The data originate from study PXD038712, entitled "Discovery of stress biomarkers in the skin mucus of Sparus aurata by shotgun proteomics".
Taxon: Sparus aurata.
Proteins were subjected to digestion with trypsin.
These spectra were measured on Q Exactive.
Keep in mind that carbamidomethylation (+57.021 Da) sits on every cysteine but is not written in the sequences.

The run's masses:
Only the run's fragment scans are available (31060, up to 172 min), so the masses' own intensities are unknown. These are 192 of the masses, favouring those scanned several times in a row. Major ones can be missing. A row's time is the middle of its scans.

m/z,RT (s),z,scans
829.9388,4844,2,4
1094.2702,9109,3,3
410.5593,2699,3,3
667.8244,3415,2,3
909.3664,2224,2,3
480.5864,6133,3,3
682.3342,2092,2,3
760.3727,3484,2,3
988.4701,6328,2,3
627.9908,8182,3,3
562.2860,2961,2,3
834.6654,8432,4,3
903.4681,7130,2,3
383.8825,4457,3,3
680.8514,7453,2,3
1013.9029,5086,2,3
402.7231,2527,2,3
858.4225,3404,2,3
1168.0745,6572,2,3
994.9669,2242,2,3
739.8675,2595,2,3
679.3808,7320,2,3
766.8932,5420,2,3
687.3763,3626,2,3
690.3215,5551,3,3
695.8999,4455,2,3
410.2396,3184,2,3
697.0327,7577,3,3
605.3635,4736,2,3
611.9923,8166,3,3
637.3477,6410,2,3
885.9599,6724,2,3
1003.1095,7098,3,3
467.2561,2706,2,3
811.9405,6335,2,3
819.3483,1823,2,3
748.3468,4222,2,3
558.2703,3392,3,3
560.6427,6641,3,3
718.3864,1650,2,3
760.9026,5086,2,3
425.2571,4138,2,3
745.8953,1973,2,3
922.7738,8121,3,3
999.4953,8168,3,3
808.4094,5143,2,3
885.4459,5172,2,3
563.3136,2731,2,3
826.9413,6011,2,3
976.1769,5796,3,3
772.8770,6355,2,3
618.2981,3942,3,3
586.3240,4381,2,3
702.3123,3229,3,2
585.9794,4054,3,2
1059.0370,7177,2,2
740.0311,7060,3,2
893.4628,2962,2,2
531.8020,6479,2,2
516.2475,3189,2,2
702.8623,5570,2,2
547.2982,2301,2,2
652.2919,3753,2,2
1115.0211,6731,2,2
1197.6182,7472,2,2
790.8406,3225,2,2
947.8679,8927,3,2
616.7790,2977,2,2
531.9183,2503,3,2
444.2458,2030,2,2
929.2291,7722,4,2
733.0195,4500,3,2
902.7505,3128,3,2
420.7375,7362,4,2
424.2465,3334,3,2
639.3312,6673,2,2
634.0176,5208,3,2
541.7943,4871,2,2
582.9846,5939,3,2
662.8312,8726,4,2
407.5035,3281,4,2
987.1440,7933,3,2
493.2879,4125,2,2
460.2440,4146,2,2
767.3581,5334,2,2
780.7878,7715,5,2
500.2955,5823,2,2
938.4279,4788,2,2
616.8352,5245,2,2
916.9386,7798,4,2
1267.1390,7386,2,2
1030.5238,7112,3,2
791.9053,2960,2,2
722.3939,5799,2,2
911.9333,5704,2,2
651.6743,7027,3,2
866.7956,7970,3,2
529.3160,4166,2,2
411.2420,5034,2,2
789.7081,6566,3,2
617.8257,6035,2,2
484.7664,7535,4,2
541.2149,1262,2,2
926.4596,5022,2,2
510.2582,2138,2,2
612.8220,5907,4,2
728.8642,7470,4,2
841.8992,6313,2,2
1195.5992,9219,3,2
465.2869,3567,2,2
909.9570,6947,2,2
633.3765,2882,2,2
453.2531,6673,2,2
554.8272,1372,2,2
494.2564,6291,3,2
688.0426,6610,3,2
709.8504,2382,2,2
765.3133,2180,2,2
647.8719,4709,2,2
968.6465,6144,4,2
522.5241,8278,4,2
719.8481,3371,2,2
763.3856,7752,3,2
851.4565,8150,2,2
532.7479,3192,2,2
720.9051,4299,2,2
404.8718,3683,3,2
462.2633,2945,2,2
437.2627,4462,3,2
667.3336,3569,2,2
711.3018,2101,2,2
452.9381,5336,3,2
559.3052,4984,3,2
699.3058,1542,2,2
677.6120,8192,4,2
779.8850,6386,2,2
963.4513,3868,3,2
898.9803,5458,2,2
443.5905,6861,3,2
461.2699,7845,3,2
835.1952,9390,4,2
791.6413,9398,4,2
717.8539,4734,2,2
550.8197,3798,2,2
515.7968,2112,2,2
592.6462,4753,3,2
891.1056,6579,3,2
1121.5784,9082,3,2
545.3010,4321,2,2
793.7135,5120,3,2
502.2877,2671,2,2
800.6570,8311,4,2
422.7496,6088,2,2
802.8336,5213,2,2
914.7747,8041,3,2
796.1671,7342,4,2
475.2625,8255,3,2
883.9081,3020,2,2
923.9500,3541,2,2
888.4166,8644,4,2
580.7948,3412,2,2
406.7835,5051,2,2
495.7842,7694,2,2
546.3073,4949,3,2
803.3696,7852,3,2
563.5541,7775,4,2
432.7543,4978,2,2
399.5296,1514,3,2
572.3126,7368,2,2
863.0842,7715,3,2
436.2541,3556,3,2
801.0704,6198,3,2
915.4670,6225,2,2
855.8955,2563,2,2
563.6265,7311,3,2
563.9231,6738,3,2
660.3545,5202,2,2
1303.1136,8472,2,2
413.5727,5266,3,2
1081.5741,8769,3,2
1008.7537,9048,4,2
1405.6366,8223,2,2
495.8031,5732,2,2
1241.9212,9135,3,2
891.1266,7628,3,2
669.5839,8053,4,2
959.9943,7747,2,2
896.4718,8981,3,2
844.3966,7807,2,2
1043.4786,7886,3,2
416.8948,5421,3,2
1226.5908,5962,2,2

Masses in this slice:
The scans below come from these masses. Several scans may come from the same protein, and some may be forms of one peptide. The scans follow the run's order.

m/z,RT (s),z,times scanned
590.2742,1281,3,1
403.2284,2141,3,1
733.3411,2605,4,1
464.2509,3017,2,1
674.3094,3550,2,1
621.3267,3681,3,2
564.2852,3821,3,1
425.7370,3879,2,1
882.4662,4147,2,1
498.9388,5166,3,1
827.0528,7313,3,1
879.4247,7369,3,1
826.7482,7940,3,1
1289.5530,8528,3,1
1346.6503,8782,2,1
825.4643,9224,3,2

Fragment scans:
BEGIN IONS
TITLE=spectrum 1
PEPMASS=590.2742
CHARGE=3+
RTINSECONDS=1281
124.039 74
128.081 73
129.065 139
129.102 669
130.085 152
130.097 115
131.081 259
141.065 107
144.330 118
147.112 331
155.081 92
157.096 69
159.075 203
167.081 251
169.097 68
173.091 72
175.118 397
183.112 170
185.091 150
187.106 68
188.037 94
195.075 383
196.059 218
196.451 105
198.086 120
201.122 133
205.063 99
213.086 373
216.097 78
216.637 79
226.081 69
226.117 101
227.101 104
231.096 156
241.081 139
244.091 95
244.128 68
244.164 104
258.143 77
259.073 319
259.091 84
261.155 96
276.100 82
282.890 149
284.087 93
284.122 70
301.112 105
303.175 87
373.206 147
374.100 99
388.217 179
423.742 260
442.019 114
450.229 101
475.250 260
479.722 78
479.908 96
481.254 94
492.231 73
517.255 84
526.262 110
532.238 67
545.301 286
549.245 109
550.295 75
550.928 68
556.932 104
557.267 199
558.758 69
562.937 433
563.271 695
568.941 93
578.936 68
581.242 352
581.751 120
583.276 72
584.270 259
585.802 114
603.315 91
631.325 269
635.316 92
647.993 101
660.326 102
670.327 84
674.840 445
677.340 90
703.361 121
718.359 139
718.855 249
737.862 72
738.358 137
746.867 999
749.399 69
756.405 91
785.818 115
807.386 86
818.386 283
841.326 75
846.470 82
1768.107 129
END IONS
Annotation: 175.118 = y1 | 213.086 = b2-CH4SO | 216.637 = y3++ | 259.073 = b2-H2O | 423.742 = y7++ | 481.254 = y8++ | 545.301 = y9++ | 568.941 = prec-CH4SO+++ | 584.270 = prec-H2O+++ | 631.325 = y11++ | 674.840 = y12++ | 718.359 = y13++ | 737.862 = y14-H2O++ | 738.358 = y14-NH3++ | 746.867 = y14++ | 846.470 = y7
Putative peptide: EM(+15.99)GSSGDKDTALETRR, probability 0.99

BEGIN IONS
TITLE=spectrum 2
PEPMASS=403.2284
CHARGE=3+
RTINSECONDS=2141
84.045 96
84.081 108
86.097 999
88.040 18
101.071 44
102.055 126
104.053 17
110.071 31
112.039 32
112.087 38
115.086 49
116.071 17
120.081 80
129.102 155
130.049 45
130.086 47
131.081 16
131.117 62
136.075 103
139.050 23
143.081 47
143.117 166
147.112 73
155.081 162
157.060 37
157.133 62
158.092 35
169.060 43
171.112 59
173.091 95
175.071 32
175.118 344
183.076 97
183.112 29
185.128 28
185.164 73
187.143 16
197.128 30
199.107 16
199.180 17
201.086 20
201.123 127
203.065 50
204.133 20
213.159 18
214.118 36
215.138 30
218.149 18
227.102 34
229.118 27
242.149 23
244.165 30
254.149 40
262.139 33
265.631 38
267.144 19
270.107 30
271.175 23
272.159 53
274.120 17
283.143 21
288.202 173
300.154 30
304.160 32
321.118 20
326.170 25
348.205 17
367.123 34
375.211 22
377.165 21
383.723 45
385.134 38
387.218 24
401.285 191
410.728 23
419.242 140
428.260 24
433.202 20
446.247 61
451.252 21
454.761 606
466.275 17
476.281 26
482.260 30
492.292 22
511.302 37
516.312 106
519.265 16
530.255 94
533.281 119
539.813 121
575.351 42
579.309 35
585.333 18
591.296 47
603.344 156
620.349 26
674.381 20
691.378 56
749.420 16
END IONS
Annotation: 84.045 = imm. Q-NH3 | 86.097 = imm. L/I | 101.071 = imm. Q | 102.055 = a1 | 110.071 = imm. H | 112.087 = imm. R-NH3 | 115.086 = int(AA-CO) | 130.049 = b1 | 143.081 = int(AA) | 143.117 = int(GI-CO) | 157.133 = int(IA-CO) | 158.092 = y1-NH3 | 169.060 = b2-H2O | 171.112 = int(GI) | 175.118 = y1 | 185.128 = int(IA) | 214.118 = int(AAA) | 242.149 = int(GIA) | 272.159 = a3 | 300.154 = b3 | 348.205 = y5++ | 375.211 = y6-NH3++ | 383.723 = y6++ | 410.728 = y7-NH3++ | 419.242 = y7++ | 446.247 = y8-NH3++ | 451.252 = y3-NH3 | 454.761 = y8++ | 511.302 = y9++ | 539.813 = y10++ | 579.309 = y4-NH3 | 749.420 = y6-NH3
Putative peptide: (+42.01)-SGIAAAVQHRR, probability 0.99

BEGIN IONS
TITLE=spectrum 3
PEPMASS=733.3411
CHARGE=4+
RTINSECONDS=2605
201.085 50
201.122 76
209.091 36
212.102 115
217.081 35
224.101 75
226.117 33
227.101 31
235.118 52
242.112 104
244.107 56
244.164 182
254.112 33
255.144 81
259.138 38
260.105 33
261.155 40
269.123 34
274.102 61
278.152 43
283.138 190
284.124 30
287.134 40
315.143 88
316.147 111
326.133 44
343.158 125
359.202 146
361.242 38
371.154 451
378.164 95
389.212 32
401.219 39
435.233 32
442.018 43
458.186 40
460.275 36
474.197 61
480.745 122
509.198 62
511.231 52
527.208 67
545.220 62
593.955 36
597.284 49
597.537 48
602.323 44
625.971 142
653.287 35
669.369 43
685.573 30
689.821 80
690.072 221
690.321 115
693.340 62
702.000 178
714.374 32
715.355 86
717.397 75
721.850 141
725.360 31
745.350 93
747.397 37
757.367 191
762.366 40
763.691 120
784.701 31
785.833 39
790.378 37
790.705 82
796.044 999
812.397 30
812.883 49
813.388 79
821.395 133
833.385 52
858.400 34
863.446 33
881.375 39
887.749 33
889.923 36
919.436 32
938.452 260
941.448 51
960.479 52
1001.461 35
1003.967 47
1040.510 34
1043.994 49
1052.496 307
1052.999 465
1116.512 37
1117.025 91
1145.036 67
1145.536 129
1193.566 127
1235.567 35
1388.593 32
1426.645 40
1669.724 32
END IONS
Annotation: 201.085 = int(AE) | 209.091 = int(EP-H2O) | 212.102 = int(PGG) | 224.101 = int(PSG-H2O) | 226.117 = int(GAP) | 227.101 = int(EP) | 235.118 = int(PH) | 242.112 = int(PSG) | 254.112 = b3-H2O | 269.123 = int(GPGG) | 274.102 = int(SGE) | 283.138 = int(PGGA) | 284.124 = int(GEP) | 343.158 = int(VDQ) | 359.202 = y6++ | 371.154 = int(PSGE) | 458.186 = int(VDQD) | 480.745 = y8++ | 511.231 = int(PGGAPM) | 527.208 = b6-H2O | 545.220 = b6 | 625.971 = y18+++ | 689.821 = y28++++ | 690.072 = y28++++ iso1 | 690.321 = y28++++ iso2 | 693.340 = y13++ | 702.000 = y20+++ | 717.397 = y6 | 721.850 = y14++ | 757.367 = y15++ | 763.691 = y23+++ | 796.044 = y24+++ | 812.397 = y16-H2O++ | 812.883 = y16-NH3++ | 813.388 = y16-NH3++ iso1 | 821.395 = y16++ | 889.923 = y17++ | 919.436 = y28+++ | 938.452 = y18++ | 960.479 = y8 | 1003.967 = y19++ | 1043.994 = y20-NH3++ | 1052.496 = y20++ | 1052.999 = y20++ iso1 | 1145.036 = y23++ | 1145.536 = y23++ iso1 | 1193.566 = y24++
Putative peptide: SSPSGEPGGAPMPHQAGPGGVDQDSAEVRR, probability 0.99

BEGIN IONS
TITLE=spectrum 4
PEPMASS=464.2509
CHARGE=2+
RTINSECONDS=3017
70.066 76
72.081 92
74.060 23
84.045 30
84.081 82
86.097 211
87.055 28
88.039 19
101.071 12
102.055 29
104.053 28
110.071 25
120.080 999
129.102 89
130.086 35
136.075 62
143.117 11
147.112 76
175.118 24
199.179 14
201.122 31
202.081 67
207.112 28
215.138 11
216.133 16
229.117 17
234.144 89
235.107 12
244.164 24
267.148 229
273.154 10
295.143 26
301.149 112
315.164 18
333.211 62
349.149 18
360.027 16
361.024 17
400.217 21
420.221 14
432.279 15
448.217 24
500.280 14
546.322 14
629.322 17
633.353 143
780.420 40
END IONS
Annotation: 72.081 = imm. V | 84.081 = imm. K-NH3 | 87.055 = imm. N | 120.080 = imm. F | 129.102 = y1-H2O | 130.086 = y1-NH3 | 147.112 = y1 | 202.081 = int(SN) | 207.112 = int(FS-CO) | 216.133 = y2-H2O | 234.144 = y2 | 235.107 = int(FS) | 267.148 = a2 | 295.143 = b2 | 301.149 = int(SNV) | 333.211 = y3 | 349.149 = int(FSN) | 400.217 = int(SNVV) | 432.279 = y4 | 448.217 = int(FSNV) | 546.322 = y5 | 633.353 = y6 | 780.420 = y7
Putative peptide: FFSNVVSK, probability 0.99

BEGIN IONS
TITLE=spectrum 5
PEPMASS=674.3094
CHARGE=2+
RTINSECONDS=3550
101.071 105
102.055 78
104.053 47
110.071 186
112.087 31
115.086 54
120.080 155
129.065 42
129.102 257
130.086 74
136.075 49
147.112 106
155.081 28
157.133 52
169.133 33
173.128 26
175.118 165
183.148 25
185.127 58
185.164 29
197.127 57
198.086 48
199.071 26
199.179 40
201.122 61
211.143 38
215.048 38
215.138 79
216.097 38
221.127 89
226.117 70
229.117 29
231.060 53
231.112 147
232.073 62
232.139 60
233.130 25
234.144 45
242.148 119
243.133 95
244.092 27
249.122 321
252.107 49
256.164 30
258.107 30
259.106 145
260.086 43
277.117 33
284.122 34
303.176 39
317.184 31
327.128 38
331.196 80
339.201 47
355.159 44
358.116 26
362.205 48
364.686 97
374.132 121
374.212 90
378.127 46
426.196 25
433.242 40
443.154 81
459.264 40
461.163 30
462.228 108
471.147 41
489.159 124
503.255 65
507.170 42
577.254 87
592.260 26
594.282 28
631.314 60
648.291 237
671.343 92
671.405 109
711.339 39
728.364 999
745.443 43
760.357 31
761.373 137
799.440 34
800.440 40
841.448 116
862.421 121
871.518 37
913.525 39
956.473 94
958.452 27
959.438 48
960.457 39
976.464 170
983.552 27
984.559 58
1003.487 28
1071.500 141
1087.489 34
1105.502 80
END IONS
Annotation: 101.071 = imm. Q | 102.055 = a1 | 112.087 = imm. R-NH3 | 120.080 = imm. F | 175.118 = y1 | 249.122 = a2 | 259.106 = b2-H2O | 277.117 = b2 | 303.176 = y2 | 339.201 = int(LPQ) | 355.159 = int(PQE) | 364.686 = y6++ | 374.132 = b3-H2O | 374.212 = y3 | 378.127 = int(FDD) | 426.196 = int(PQEA) | 489.159 = b4-H2O | 503.255 = y4 | 507.170 = b4 | 631.314 = y5 | 711.339 = y6-NH3 | 728.364 = y6 | 841.448 = y7 | 956.473 = y8 | 1071.500 = y9
Putative peptide: EFDDLPQEAQR, probability 0.99
Further peaks fit a co-eluting peptide: GALENTLADTEGR [z=2] - 129.065 = b2 | 232.139 = y2 | 242.148 = b3 | 462.228 = y4 | 577.254 = y5 | 648.291 = y6 | 761.373 = y7 | 862.421 = y8 | 976.464 = y9 | 1105.502 = y10

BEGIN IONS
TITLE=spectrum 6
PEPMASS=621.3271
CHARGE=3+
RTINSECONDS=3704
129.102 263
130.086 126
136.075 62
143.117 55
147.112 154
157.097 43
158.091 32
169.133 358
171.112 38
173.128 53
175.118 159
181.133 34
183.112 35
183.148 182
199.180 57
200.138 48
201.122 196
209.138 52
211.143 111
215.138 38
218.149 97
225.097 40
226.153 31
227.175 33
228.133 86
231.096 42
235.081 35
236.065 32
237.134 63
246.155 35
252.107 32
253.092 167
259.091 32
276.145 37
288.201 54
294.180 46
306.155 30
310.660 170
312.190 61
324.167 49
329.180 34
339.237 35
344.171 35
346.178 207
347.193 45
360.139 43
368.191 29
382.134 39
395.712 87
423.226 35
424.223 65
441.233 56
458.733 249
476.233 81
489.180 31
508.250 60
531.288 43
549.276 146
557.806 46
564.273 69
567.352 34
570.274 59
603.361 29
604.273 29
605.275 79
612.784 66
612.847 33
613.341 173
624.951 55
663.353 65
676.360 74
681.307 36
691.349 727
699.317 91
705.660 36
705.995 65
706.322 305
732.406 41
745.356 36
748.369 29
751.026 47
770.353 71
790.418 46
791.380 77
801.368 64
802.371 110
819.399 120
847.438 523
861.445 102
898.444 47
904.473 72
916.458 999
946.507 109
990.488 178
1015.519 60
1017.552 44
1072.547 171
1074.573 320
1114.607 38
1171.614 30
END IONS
Annotation: 129.102 = y1-H2O | 130.086 = y1-NH3 | 143.117 = int(AV-CO) | 147.112 = y1 | 157.097 = int(VG) | 171.112 = int(AV) | 183.148 = int(PL-CO) | 200.138 = y2-H2O | 201.122 = y2-NH3 | 209.138 = a2 | 211.143 = int(PL) | 215.138 = int(LT) | 218.149 = y2 | 228.133 = int(AVG) | 231.096 = int(TE) | 237.134 = b2 | 259.091 = int(EE) | 294.180 = int(PLT-H2O) | 306.155 = b3-H2O | 310.660 = b7++ | 312.190 = int(PLT) | 324.167 = b3 | 329.180 = y3-H2O | 346.178 = b8++ | 347.193 = y3 | 360.139 = int(TEE) | 368.191 = int(PAGAA) | 395.712 = b9++ | 424.223 = b10++ | 441.233 = int(PLTE) | 458.733 = y8++ | 476.233 = y4 | 489.180 = int(TEEE) | 549.276 = b6 | 570.274 = int(PLTEE) | 605.275 = y5 | 663.353 = a8 | 691.349 = b8 | 699.317 = int(PLTEEE) | 706.322 = y6 | 790.418 = b9 | 819.399 = y7 | 847.438 = b10 | 898.444 = y8-H2O | 916.458 = y8 | 946.507 = b11 | 1015.519 = y9 | 1072.547 = y10 | 1171.614 = y11
Putative peptide: HVSPAGAAVGVPLTEEEAK, probability 0.99

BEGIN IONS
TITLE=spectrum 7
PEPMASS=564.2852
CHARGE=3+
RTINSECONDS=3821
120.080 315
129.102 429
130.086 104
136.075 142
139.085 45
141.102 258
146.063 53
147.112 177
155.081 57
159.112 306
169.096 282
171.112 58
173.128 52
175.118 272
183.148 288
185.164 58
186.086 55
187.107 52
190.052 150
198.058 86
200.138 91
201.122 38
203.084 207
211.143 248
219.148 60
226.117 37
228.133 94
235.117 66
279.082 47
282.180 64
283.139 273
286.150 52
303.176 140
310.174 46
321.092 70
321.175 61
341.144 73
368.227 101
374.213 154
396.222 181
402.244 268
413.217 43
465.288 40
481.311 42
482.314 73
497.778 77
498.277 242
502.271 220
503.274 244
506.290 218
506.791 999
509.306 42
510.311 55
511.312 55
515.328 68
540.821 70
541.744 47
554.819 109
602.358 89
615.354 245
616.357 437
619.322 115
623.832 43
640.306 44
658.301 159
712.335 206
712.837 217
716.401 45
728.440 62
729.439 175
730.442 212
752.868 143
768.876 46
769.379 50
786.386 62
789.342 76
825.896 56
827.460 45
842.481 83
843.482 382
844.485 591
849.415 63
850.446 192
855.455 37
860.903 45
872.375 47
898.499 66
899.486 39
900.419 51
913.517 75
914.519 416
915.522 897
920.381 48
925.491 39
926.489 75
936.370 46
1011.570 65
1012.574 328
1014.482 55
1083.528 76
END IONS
Annotation: nothing assigned
Putative peptide: unknown
Part of the spectrum fits: GPDRPTPQPHPQDLNSLVQR [z=4] - 155.081 = b2 | 175.118 = y1 | 303.176 = y2 | 402.244 = y3 | 515.328 = y4 | 602.358 = y5 | 716.401 = y6 | 1083.528 = b10

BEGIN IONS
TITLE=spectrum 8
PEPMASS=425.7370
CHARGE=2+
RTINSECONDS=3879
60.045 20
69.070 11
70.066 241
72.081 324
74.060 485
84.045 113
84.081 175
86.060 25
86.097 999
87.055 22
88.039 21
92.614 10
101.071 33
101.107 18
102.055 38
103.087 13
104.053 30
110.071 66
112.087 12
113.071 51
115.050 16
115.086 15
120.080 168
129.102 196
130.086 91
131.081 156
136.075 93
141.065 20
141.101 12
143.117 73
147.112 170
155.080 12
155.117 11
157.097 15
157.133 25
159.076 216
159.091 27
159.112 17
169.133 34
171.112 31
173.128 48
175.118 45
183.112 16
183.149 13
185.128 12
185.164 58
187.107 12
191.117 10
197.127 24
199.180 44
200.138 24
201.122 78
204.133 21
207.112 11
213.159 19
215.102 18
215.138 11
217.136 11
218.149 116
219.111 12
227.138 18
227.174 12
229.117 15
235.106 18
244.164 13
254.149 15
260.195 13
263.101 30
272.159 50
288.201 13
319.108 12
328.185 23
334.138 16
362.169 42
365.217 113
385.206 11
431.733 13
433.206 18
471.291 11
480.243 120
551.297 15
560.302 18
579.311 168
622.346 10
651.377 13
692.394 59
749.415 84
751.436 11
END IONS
Annotation: 72.081 = imm. V | 74.060 = a1 | 84.081 = imm. K-NH3 | 86.097 = imm. L/I | 88.039 = imm. D | 101.107 = imm. K | 120.080 = imm. F | 129.102 = y1-H2O | 130.086 = y1-NH3 | 131.081 = a2 | 141.065 = b2-H2O | 143.117 = int(GL-CO) | 147.112 = y1 | 159.076 = b2 | 171.112 = int(GL) | 185.164 = int(LV-CO) | 187.107 = int(VD-CO) | 191.117 = int(FA-CO) | 200.138 = y2-H2O | 201.122 = y2-NH3 | 213.159 = int(LV) | 215.102 = int(VD) | 218.149 = y2 | 219.111 = int(FA) | 235.106 = int(DF-CO) | 244.164 = a3 | 254.149 = b3-H2O | 263.101 = int(DF) | 272.159 = b3 | 328.185 = int(LVD) | 334.138 = int(DFA) | 362.169 = int(VDF) | 365.217 = y3 | 385.206 = int(GLVD) | 433.206 = int(VDFA) | 480.243 = y4 | 579.311 = y5 | 692.394 = y6 | 749.415 = y7
Putative peptide: TGLVDFAK, probability 0.99

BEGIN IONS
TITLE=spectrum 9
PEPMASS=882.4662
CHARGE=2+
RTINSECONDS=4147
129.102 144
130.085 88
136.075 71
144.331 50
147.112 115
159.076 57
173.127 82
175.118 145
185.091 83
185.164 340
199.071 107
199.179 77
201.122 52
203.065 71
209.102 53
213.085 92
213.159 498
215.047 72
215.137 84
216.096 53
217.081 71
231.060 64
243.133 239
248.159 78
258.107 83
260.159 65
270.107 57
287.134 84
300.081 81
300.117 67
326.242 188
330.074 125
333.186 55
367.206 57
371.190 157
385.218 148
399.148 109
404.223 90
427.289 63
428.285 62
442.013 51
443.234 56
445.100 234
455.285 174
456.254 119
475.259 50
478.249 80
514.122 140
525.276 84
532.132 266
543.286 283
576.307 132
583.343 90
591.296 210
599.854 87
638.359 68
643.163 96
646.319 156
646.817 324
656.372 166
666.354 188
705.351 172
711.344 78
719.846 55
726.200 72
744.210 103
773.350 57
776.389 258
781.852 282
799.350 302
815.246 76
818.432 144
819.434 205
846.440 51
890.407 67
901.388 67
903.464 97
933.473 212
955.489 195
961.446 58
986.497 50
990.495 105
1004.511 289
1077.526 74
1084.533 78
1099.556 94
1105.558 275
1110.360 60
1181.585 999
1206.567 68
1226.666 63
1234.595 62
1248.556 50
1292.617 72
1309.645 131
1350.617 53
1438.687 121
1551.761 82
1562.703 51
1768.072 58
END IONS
Annotation: 175.118 = y1 | 185.164 = a2 | 213.159 = b2 | 326.242 = b3 | 333.186 = y3 | 371.190 = int(LEQ) | 404.223 = y4 | 427.289 = a4 | 455.285 = b4 | 475.259 = y5 | 478.249 = y9++ | 576.307 = y6 | 583.343 = b5 | 591.296 = y11++ | 646.319 = y12-H2O++ | 646.817 = y12-NH3++ | 705.351 = y7 | 719.846 = y13++ | 776.389 = y14++ | 818.432 = y8 | 955.489 = y9 | 1084.533 = y10 | 1181.585 = y11 | 1292.617 = y12-NH3 | 1309.645 = y12 | 1438.687 = y13 | 1551.761 = y14
Putative peptide: LVLEQPEHLETAATGR, probability 0.99
Further peaks fit a co-eluting peptide: SIADEADTAGGDFAGPNR [z=2] - 201.122 = b2 | 443.234 = y4 | 890.407 = y9 | 961.446 = y10 | 1248.556 = y13

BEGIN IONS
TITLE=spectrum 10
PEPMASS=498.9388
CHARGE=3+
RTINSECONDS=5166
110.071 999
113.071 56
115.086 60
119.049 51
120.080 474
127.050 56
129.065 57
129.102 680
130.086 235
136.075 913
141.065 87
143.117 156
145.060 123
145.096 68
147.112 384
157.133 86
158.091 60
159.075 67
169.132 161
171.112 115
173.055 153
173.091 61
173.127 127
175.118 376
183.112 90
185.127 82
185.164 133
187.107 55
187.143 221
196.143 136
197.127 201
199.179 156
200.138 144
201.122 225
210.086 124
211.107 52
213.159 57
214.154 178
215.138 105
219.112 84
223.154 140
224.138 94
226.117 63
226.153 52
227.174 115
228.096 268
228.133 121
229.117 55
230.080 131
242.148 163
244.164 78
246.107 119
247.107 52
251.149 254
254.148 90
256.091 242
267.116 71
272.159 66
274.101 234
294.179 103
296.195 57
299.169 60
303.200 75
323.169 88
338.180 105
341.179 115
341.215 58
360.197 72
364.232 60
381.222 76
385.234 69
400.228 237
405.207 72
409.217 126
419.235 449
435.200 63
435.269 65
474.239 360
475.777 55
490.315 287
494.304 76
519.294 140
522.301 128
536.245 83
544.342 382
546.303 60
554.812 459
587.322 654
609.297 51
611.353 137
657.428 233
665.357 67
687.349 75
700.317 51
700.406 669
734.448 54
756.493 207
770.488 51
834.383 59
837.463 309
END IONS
Annotation: 110.071 = imm. H | 145.060 = a2 | 158.091 = y1-NH3 | 173.055 = b2 | 175.118 = y1 | 246.107 = a3 | 254.148 = int(GTL-H2O) | 256.091 = b3-H2O | 272.159 = int(GTL) | 274.101 = b3 | 299.169 = int(INA) | 338.180 = int(SLH) | 341.215 = int(LIN) | 360.197 = y3 | 364.232 = int(LHL) | 409.217 = int(ASLH) | 419.235 = y7++ | 474.239 = y4 | 475.777 = y8++ | 519.294 = y9++ | 546.303 = y10-NH3++ | 554.812 = y10++ | 587.322 = y5 | 611.353 = y11++ | 700.406 = y6 | 837.463 = y7
Putative peptide: DGTLASLHLINANR, probability 0.99

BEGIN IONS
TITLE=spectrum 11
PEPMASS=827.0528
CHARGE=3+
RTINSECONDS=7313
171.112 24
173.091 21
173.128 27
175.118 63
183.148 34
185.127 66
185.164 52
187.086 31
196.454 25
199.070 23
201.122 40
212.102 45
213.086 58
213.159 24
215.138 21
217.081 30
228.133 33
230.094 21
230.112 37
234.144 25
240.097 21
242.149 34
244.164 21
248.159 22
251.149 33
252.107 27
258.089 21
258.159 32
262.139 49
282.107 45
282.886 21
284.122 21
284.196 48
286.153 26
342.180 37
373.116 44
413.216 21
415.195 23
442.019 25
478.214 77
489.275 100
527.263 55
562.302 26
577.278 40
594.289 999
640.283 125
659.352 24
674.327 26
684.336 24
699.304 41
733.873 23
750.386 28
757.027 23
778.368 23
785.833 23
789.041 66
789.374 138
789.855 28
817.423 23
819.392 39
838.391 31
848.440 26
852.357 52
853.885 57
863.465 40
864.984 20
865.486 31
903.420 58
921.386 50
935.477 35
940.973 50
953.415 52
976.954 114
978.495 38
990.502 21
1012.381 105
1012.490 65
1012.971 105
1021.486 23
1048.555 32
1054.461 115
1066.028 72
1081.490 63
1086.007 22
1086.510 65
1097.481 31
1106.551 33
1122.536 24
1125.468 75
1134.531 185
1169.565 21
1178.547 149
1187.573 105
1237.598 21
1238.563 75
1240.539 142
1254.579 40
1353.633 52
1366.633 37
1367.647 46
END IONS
Annotation: 175.118 = y1 | 212.102 = b3 | 342.180 = int(PPF) | 413.216 = int(PPFA) | 489.275 = y5 | 527.263 = b6 | 562.302 = int(PFAFV) | 594.289 = y11++ | 659.352 = int(PPFAFV) | 674.327 = b7 | 699.304 = int(PRDSQD) | 789.041 = y21+++ | 789.374 = y21+++ iso1 | 789.855 = y14++ | 819.392 = y8 | 853.885 = y15++ | 903.420 = y16++ | 976.954 = y17++ | 1086.007 = y19++ | 1134.531 = y20++ | 1169.565 = y11-H2O | 1187.573 = y11
Putative peptide: GGPPFAFVQFEDPRDSQDAVSGR, probability 0.90

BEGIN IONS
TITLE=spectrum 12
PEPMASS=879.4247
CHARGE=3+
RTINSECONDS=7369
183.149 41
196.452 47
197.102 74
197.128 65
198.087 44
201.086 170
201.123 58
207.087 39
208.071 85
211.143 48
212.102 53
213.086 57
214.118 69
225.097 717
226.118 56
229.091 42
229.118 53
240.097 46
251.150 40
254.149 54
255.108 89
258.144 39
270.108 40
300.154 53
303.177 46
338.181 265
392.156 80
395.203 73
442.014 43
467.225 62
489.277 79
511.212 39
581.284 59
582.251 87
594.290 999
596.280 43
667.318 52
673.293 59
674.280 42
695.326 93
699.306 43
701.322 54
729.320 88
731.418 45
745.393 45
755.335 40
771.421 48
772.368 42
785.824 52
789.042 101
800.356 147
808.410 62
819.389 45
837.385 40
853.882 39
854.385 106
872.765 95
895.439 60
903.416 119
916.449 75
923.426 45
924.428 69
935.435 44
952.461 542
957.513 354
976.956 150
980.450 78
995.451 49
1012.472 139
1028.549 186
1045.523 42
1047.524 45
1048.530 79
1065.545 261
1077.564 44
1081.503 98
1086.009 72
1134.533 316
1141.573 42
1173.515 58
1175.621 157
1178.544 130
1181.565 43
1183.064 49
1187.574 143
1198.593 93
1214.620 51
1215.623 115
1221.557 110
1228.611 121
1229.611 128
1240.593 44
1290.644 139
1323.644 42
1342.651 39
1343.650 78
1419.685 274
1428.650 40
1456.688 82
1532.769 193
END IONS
Annotation: 197.102 = b2-NH3 | 212.102 = int(GGP) | 258.144 = int(AVS) | 489.277 = y5 | 594.290 = y11++ | 699.306 = int(PRDSQD) | 789.042 = y21+++ | 819.389 = y8 | 853.882 = y15++ | 854.385 = y15++ iso1 | 903.416 = y16++ | 952.461 = b17++ | 976.956 = y17++ | 1012.472 = y18++ | 1086.009 = y19++ | 1134.533 = y20++ | 1183.064 = y21++ | 1187.574 = y11
Putative peptide: RGGPPFAFVQFEDPRDSQDAVSGR at M+1, probability 0.90

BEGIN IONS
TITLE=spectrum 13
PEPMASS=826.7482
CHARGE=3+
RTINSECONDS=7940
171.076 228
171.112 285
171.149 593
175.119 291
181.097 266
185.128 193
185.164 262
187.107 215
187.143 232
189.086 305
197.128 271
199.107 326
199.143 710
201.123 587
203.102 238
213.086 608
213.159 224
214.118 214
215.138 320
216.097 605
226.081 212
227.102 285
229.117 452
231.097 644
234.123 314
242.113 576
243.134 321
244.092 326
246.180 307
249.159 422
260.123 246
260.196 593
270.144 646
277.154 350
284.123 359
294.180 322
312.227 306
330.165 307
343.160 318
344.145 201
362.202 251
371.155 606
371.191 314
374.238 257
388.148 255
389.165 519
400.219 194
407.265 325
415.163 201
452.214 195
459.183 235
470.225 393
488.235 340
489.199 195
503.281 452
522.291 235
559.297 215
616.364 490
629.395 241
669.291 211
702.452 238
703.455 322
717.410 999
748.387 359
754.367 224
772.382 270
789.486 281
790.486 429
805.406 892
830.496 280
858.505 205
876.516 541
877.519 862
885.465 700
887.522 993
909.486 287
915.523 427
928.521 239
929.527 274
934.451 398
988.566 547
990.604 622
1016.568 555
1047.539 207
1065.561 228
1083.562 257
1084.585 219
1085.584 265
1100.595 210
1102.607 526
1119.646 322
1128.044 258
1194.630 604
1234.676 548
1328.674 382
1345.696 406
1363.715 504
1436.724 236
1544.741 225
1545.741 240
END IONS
Annotation: 242.113 = b3-H2O | 246.180 = y2 | 260.123 = b3 | 330.165 = int(TEV) | 343.160 = int(LDN) | 371.155 = b4-H2O | 371.191 = int(LEQ) | 374.238 = y3 | 389.165 = b4 | 459.183 = int(NENT) | 470.225 = b5-H2O | 488.235 = b5 | 503.281 = y4 | 616.364 = y5 | 717.410 = y6 | 830.496 = y7 | 887.522 = y8 | 988.566 = y9 | 1085.584 = y10-NH3 | 1102.607 = y10 | 1328.674 = y12-NH3 | 1345.696 = y12
Putative peptide: SATEVLDNFGVNENTGLTLEQVK, probability 0.98
Further peaks fit a co-eluting peptide: VKGDVDASLPTIEGDMKGPEVDIEGPEFDIK [z=4] - 260.196 = y2 | 400.219 = b4 | 522.291 = y4 | 748.387 = y6 | 772.382 = b8 | 805.406 = y7 | 885.465 = b9 | 934.451 = y8 | 1047.539 = y9 | 1083.562 = b11 | 1544.741 = y14

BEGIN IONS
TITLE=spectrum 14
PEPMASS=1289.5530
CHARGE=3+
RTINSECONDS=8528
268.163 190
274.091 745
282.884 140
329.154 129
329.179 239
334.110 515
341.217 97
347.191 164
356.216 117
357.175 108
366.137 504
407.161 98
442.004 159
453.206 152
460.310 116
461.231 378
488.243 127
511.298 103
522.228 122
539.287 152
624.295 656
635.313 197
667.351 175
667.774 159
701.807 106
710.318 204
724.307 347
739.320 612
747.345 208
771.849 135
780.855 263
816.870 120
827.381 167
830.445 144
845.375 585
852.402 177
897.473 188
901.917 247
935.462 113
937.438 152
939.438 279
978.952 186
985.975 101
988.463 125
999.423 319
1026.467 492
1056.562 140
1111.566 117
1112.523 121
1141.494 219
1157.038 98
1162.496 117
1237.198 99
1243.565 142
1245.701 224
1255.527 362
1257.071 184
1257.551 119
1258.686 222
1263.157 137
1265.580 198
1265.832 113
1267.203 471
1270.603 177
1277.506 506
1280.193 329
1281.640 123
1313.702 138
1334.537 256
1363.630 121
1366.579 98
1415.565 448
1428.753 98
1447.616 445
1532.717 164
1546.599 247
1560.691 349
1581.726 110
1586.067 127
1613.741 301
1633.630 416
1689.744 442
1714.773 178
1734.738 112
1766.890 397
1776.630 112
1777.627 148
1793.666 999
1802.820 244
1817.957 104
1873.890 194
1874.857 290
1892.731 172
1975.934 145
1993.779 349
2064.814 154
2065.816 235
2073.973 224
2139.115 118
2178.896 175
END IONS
Annotation: 329.154 = b3 | 329.179 = y3-H2O | 347.191 = y3 | 356.216 = int(LLE) | 461.231 = y4 | 511.298 = a5 | 539.287 = b5 | 624.295 = y5 | 667.351 = b6 | 667.774 = b12++ | 724.307 = b13++ | 739.320 = y6 | 771.849 = b14-H2O++ | 780.855 = b14++ | 827.381 = b7 | 845.375 = b15++ | 852.402 = y7 | 901.917 = b16++ | 937.438 = b17++ | 939.438 = y8 | 978.952 = b18-H2O++ | 999.423 = b9 | 1026.467 = y9 | 1141.494 = y10 | 1162.496 = b10 | 1255.527 = y11 | 1277.506 = b11 | 1334.537 = b12 | 1415.565 = y12 | 1447.616 = b13 | 1546.599 = y13 | 1560.691 = b14 | 1633.630 = y14 | 1689.744 = b15 | 1776.630 = y15-NH3 | 1777.627 = y15-NH3 iso1 | 1793.666 = y15 | 1802.820 = b16 | 1892.731 = y16 | 1993.779 = y17 | 2064.814 = y18 | 2065.816 = y18 iso1 | 2073.973 = b19
Putative peptide: GDRPIQCGDYDGLLELATVCSMCNDSSLDYNEAK, probability 0.99

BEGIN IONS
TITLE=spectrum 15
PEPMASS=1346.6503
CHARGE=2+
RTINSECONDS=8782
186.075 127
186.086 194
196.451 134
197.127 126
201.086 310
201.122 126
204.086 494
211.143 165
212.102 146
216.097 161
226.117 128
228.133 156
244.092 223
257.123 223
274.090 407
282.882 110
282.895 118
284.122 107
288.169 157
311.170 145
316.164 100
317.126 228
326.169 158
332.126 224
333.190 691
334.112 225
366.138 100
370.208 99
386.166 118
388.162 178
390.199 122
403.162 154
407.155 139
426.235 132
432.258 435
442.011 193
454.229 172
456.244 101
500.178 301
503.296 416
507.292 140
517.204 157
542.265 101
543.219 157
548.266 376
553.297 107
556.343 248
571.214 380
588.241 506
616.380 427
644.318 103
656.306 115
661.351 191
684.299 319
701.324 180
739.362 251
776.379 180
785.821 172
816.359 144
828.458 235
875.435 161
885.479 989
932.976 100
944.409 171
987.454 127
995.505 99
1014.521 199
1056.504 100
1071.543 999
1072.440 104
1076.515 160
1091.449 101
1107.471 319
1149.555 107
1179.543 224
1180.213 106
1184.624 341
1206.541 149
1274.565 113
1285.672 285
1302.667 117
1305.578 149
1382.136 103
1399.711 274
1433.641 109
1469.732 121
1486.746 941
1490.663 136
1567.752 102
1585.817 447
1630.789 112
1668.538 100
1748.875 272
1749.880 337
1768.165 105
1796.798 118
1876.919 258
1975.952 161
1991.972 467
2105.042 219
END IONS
Annotation: 186.086 = int(AN) | 201.086 = b2 | 216.097 = int(NT) | 244.092 = int(DQ) | 257.123 = int(ANA) | 284.122 = int(EGP) | 316.164 = y2-NH3 | 317.126 = int(MAN) | 326.169 = int(PDL) | 332.126 = b3 | 333.190 = y2 | 370.208 = int(ANAI) | 388.162 = int(MANA) | 403.162 = b4 | 407.155 = int(DQY) | 432.258 = y3 | 500.178 = b5-NH3 | 503.296 = y4 | 517.204 = b5 | 571.214 = b6-NH3 | 588.241 = b6 | 616.380 = y5 | 684.299 = b7-NH3 | 701.324 = b7 | 828.458 = y7 | 885.479 = y8 | 944.409 = b9 | 1014.521 = y9 | 1071.543 = y10 | 1107.471 = b10 | 1184.624 = y11 | 1206.541 = b11 | 1285.672 = y12 | 1399.711 = y13 | 1469.732 = y14-NH3 | 1486.746 = y14 | 1490.663 = b14-H2O | 1585.817 = y15 | 1748.875 = y16 | 1749.880 = y16 iso1 | 1876.919 = y17 | 1991.972 = y18 | 2105.042 = y19
Putative peptide: AEMANAIDQYVSNTIGEGPDLAVWK, probability 0.99

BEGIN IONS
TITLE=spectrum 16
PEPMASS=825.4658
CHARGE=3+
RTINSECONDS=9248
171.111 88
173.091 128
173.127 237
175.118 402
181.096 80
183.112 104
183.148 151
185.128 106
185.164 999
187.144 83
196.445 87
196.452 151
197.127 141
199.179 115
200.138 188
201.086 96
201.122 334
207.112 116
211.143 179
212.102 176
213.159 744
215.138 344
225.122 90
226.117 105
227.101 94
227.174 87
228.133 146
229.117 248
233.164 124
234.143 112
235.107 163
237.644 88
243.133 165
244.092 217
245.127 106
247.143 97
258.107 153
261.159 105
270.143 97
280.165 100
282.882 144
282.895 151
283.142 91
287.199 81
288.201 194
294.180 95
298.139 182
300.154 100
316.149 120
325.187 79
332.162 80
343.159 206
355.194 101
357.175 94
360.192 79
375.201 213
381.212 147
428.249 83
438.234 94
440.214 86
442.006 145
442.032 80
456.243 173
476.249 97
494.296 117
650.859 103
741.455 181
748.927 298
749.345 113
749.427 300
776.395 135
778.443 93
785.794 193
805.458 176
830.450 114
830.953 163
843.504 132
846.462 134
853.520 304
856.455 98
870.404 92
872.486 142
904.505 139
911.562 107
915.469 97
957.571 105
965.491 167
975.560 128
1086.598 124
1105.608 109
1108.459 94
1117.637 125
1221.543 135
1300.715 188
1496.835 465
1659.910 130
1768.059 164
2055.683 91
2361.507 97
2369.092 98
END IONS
Annotation: 185.164 = a2 | 213.159 = b2 | 234.143 = y2 | 343.159 = int(VEN) | 357.175 = int(ENL) | 360.192 = int(YPV) | 375.201 = int(NLF) | 381.212 = y3 | 456.243 = int(IVEN) | 476.249 = int(QIFS) | 494.296 = y4 | 650.859 = y11++ | 748.927 = y13++ | 749.427 = y13++ iso1 | 830.450 = y14++ | 830.953 = y14++ iso1 | 872.486 = y7 | 1086.598 = y9 | 1300.715 = y11 | 1496.835 = y13 | 1659.910 = y14
Putative peptide: VIVENLFYPVTLDVLHQIFSK, probability 0.90

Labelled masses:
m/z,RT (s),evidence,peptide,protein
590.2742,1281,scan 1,EM(+15.99)GSSGDKDTALETRR,ATIC
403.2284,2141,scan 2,(+42.01)-SGIAAAVQHRR,CAPN2
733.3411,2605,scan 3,SSPSGEPGGAPMPHQAGPGGVDQDSAEVRR,KDM1A
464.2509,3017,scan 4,FFSNVVSK,ATIC
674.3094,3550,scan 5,EFDDLPQEAQR,ATP2A3
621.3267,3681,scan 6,HVSPAGAAVGVPLTEEEAK,ATIC
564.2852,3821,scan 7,unknown,-
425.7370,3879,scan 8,TGLVDFAK,ATIC
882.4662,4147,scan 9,LVLEQPEHLETAATGR,BTD
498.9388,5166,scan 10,DGTLASLHLINANR,man2c1
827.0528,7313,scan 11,GGPPFAFVQFEDPRDSQDAVSGR,srsf1b
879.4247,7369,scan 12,RGGPPFAFVQFEDPRDSQDAVSGR at M+1,srsf1b
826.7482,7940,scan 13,SATEVLDNFGVNENTGLTLEQVK,ATP2A3
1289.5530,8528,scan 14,GDRPIQCGDYDGLLELATVCSMCNDSSLDYNEAK,ATP2A3
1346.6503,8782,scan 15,AEMANAIDQYVSNTIGEGPDLAVWK,ATIC
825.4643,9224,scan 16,VIVENLFYPVTLDVLHQIFSK,PTBP1

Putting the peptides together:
- Scans 1, 4, 6, 8 and 15: 5 peptides of Bifunctional purine biosynthesis protein ATIC (ATIC, A0A671WYC6). These scans cover residues 15-22, 157-172, 267-285, 399-406 and 484-508 of its 591 residues.
- Scans 5, 13 and 14: 3 peptides of Calcium-transporting ATPase (ATP2A3, A0A671TVP8). These scans cover residues 8-30, 392-425 and 648-658 of its 1073 residues.
- Scans 11 and 12: 2 peptides of Splicing factor, arginine/serine-rich 1 (srsf1b, A0A671WQC9). These scans cover residues 51-74 of its 244 residues.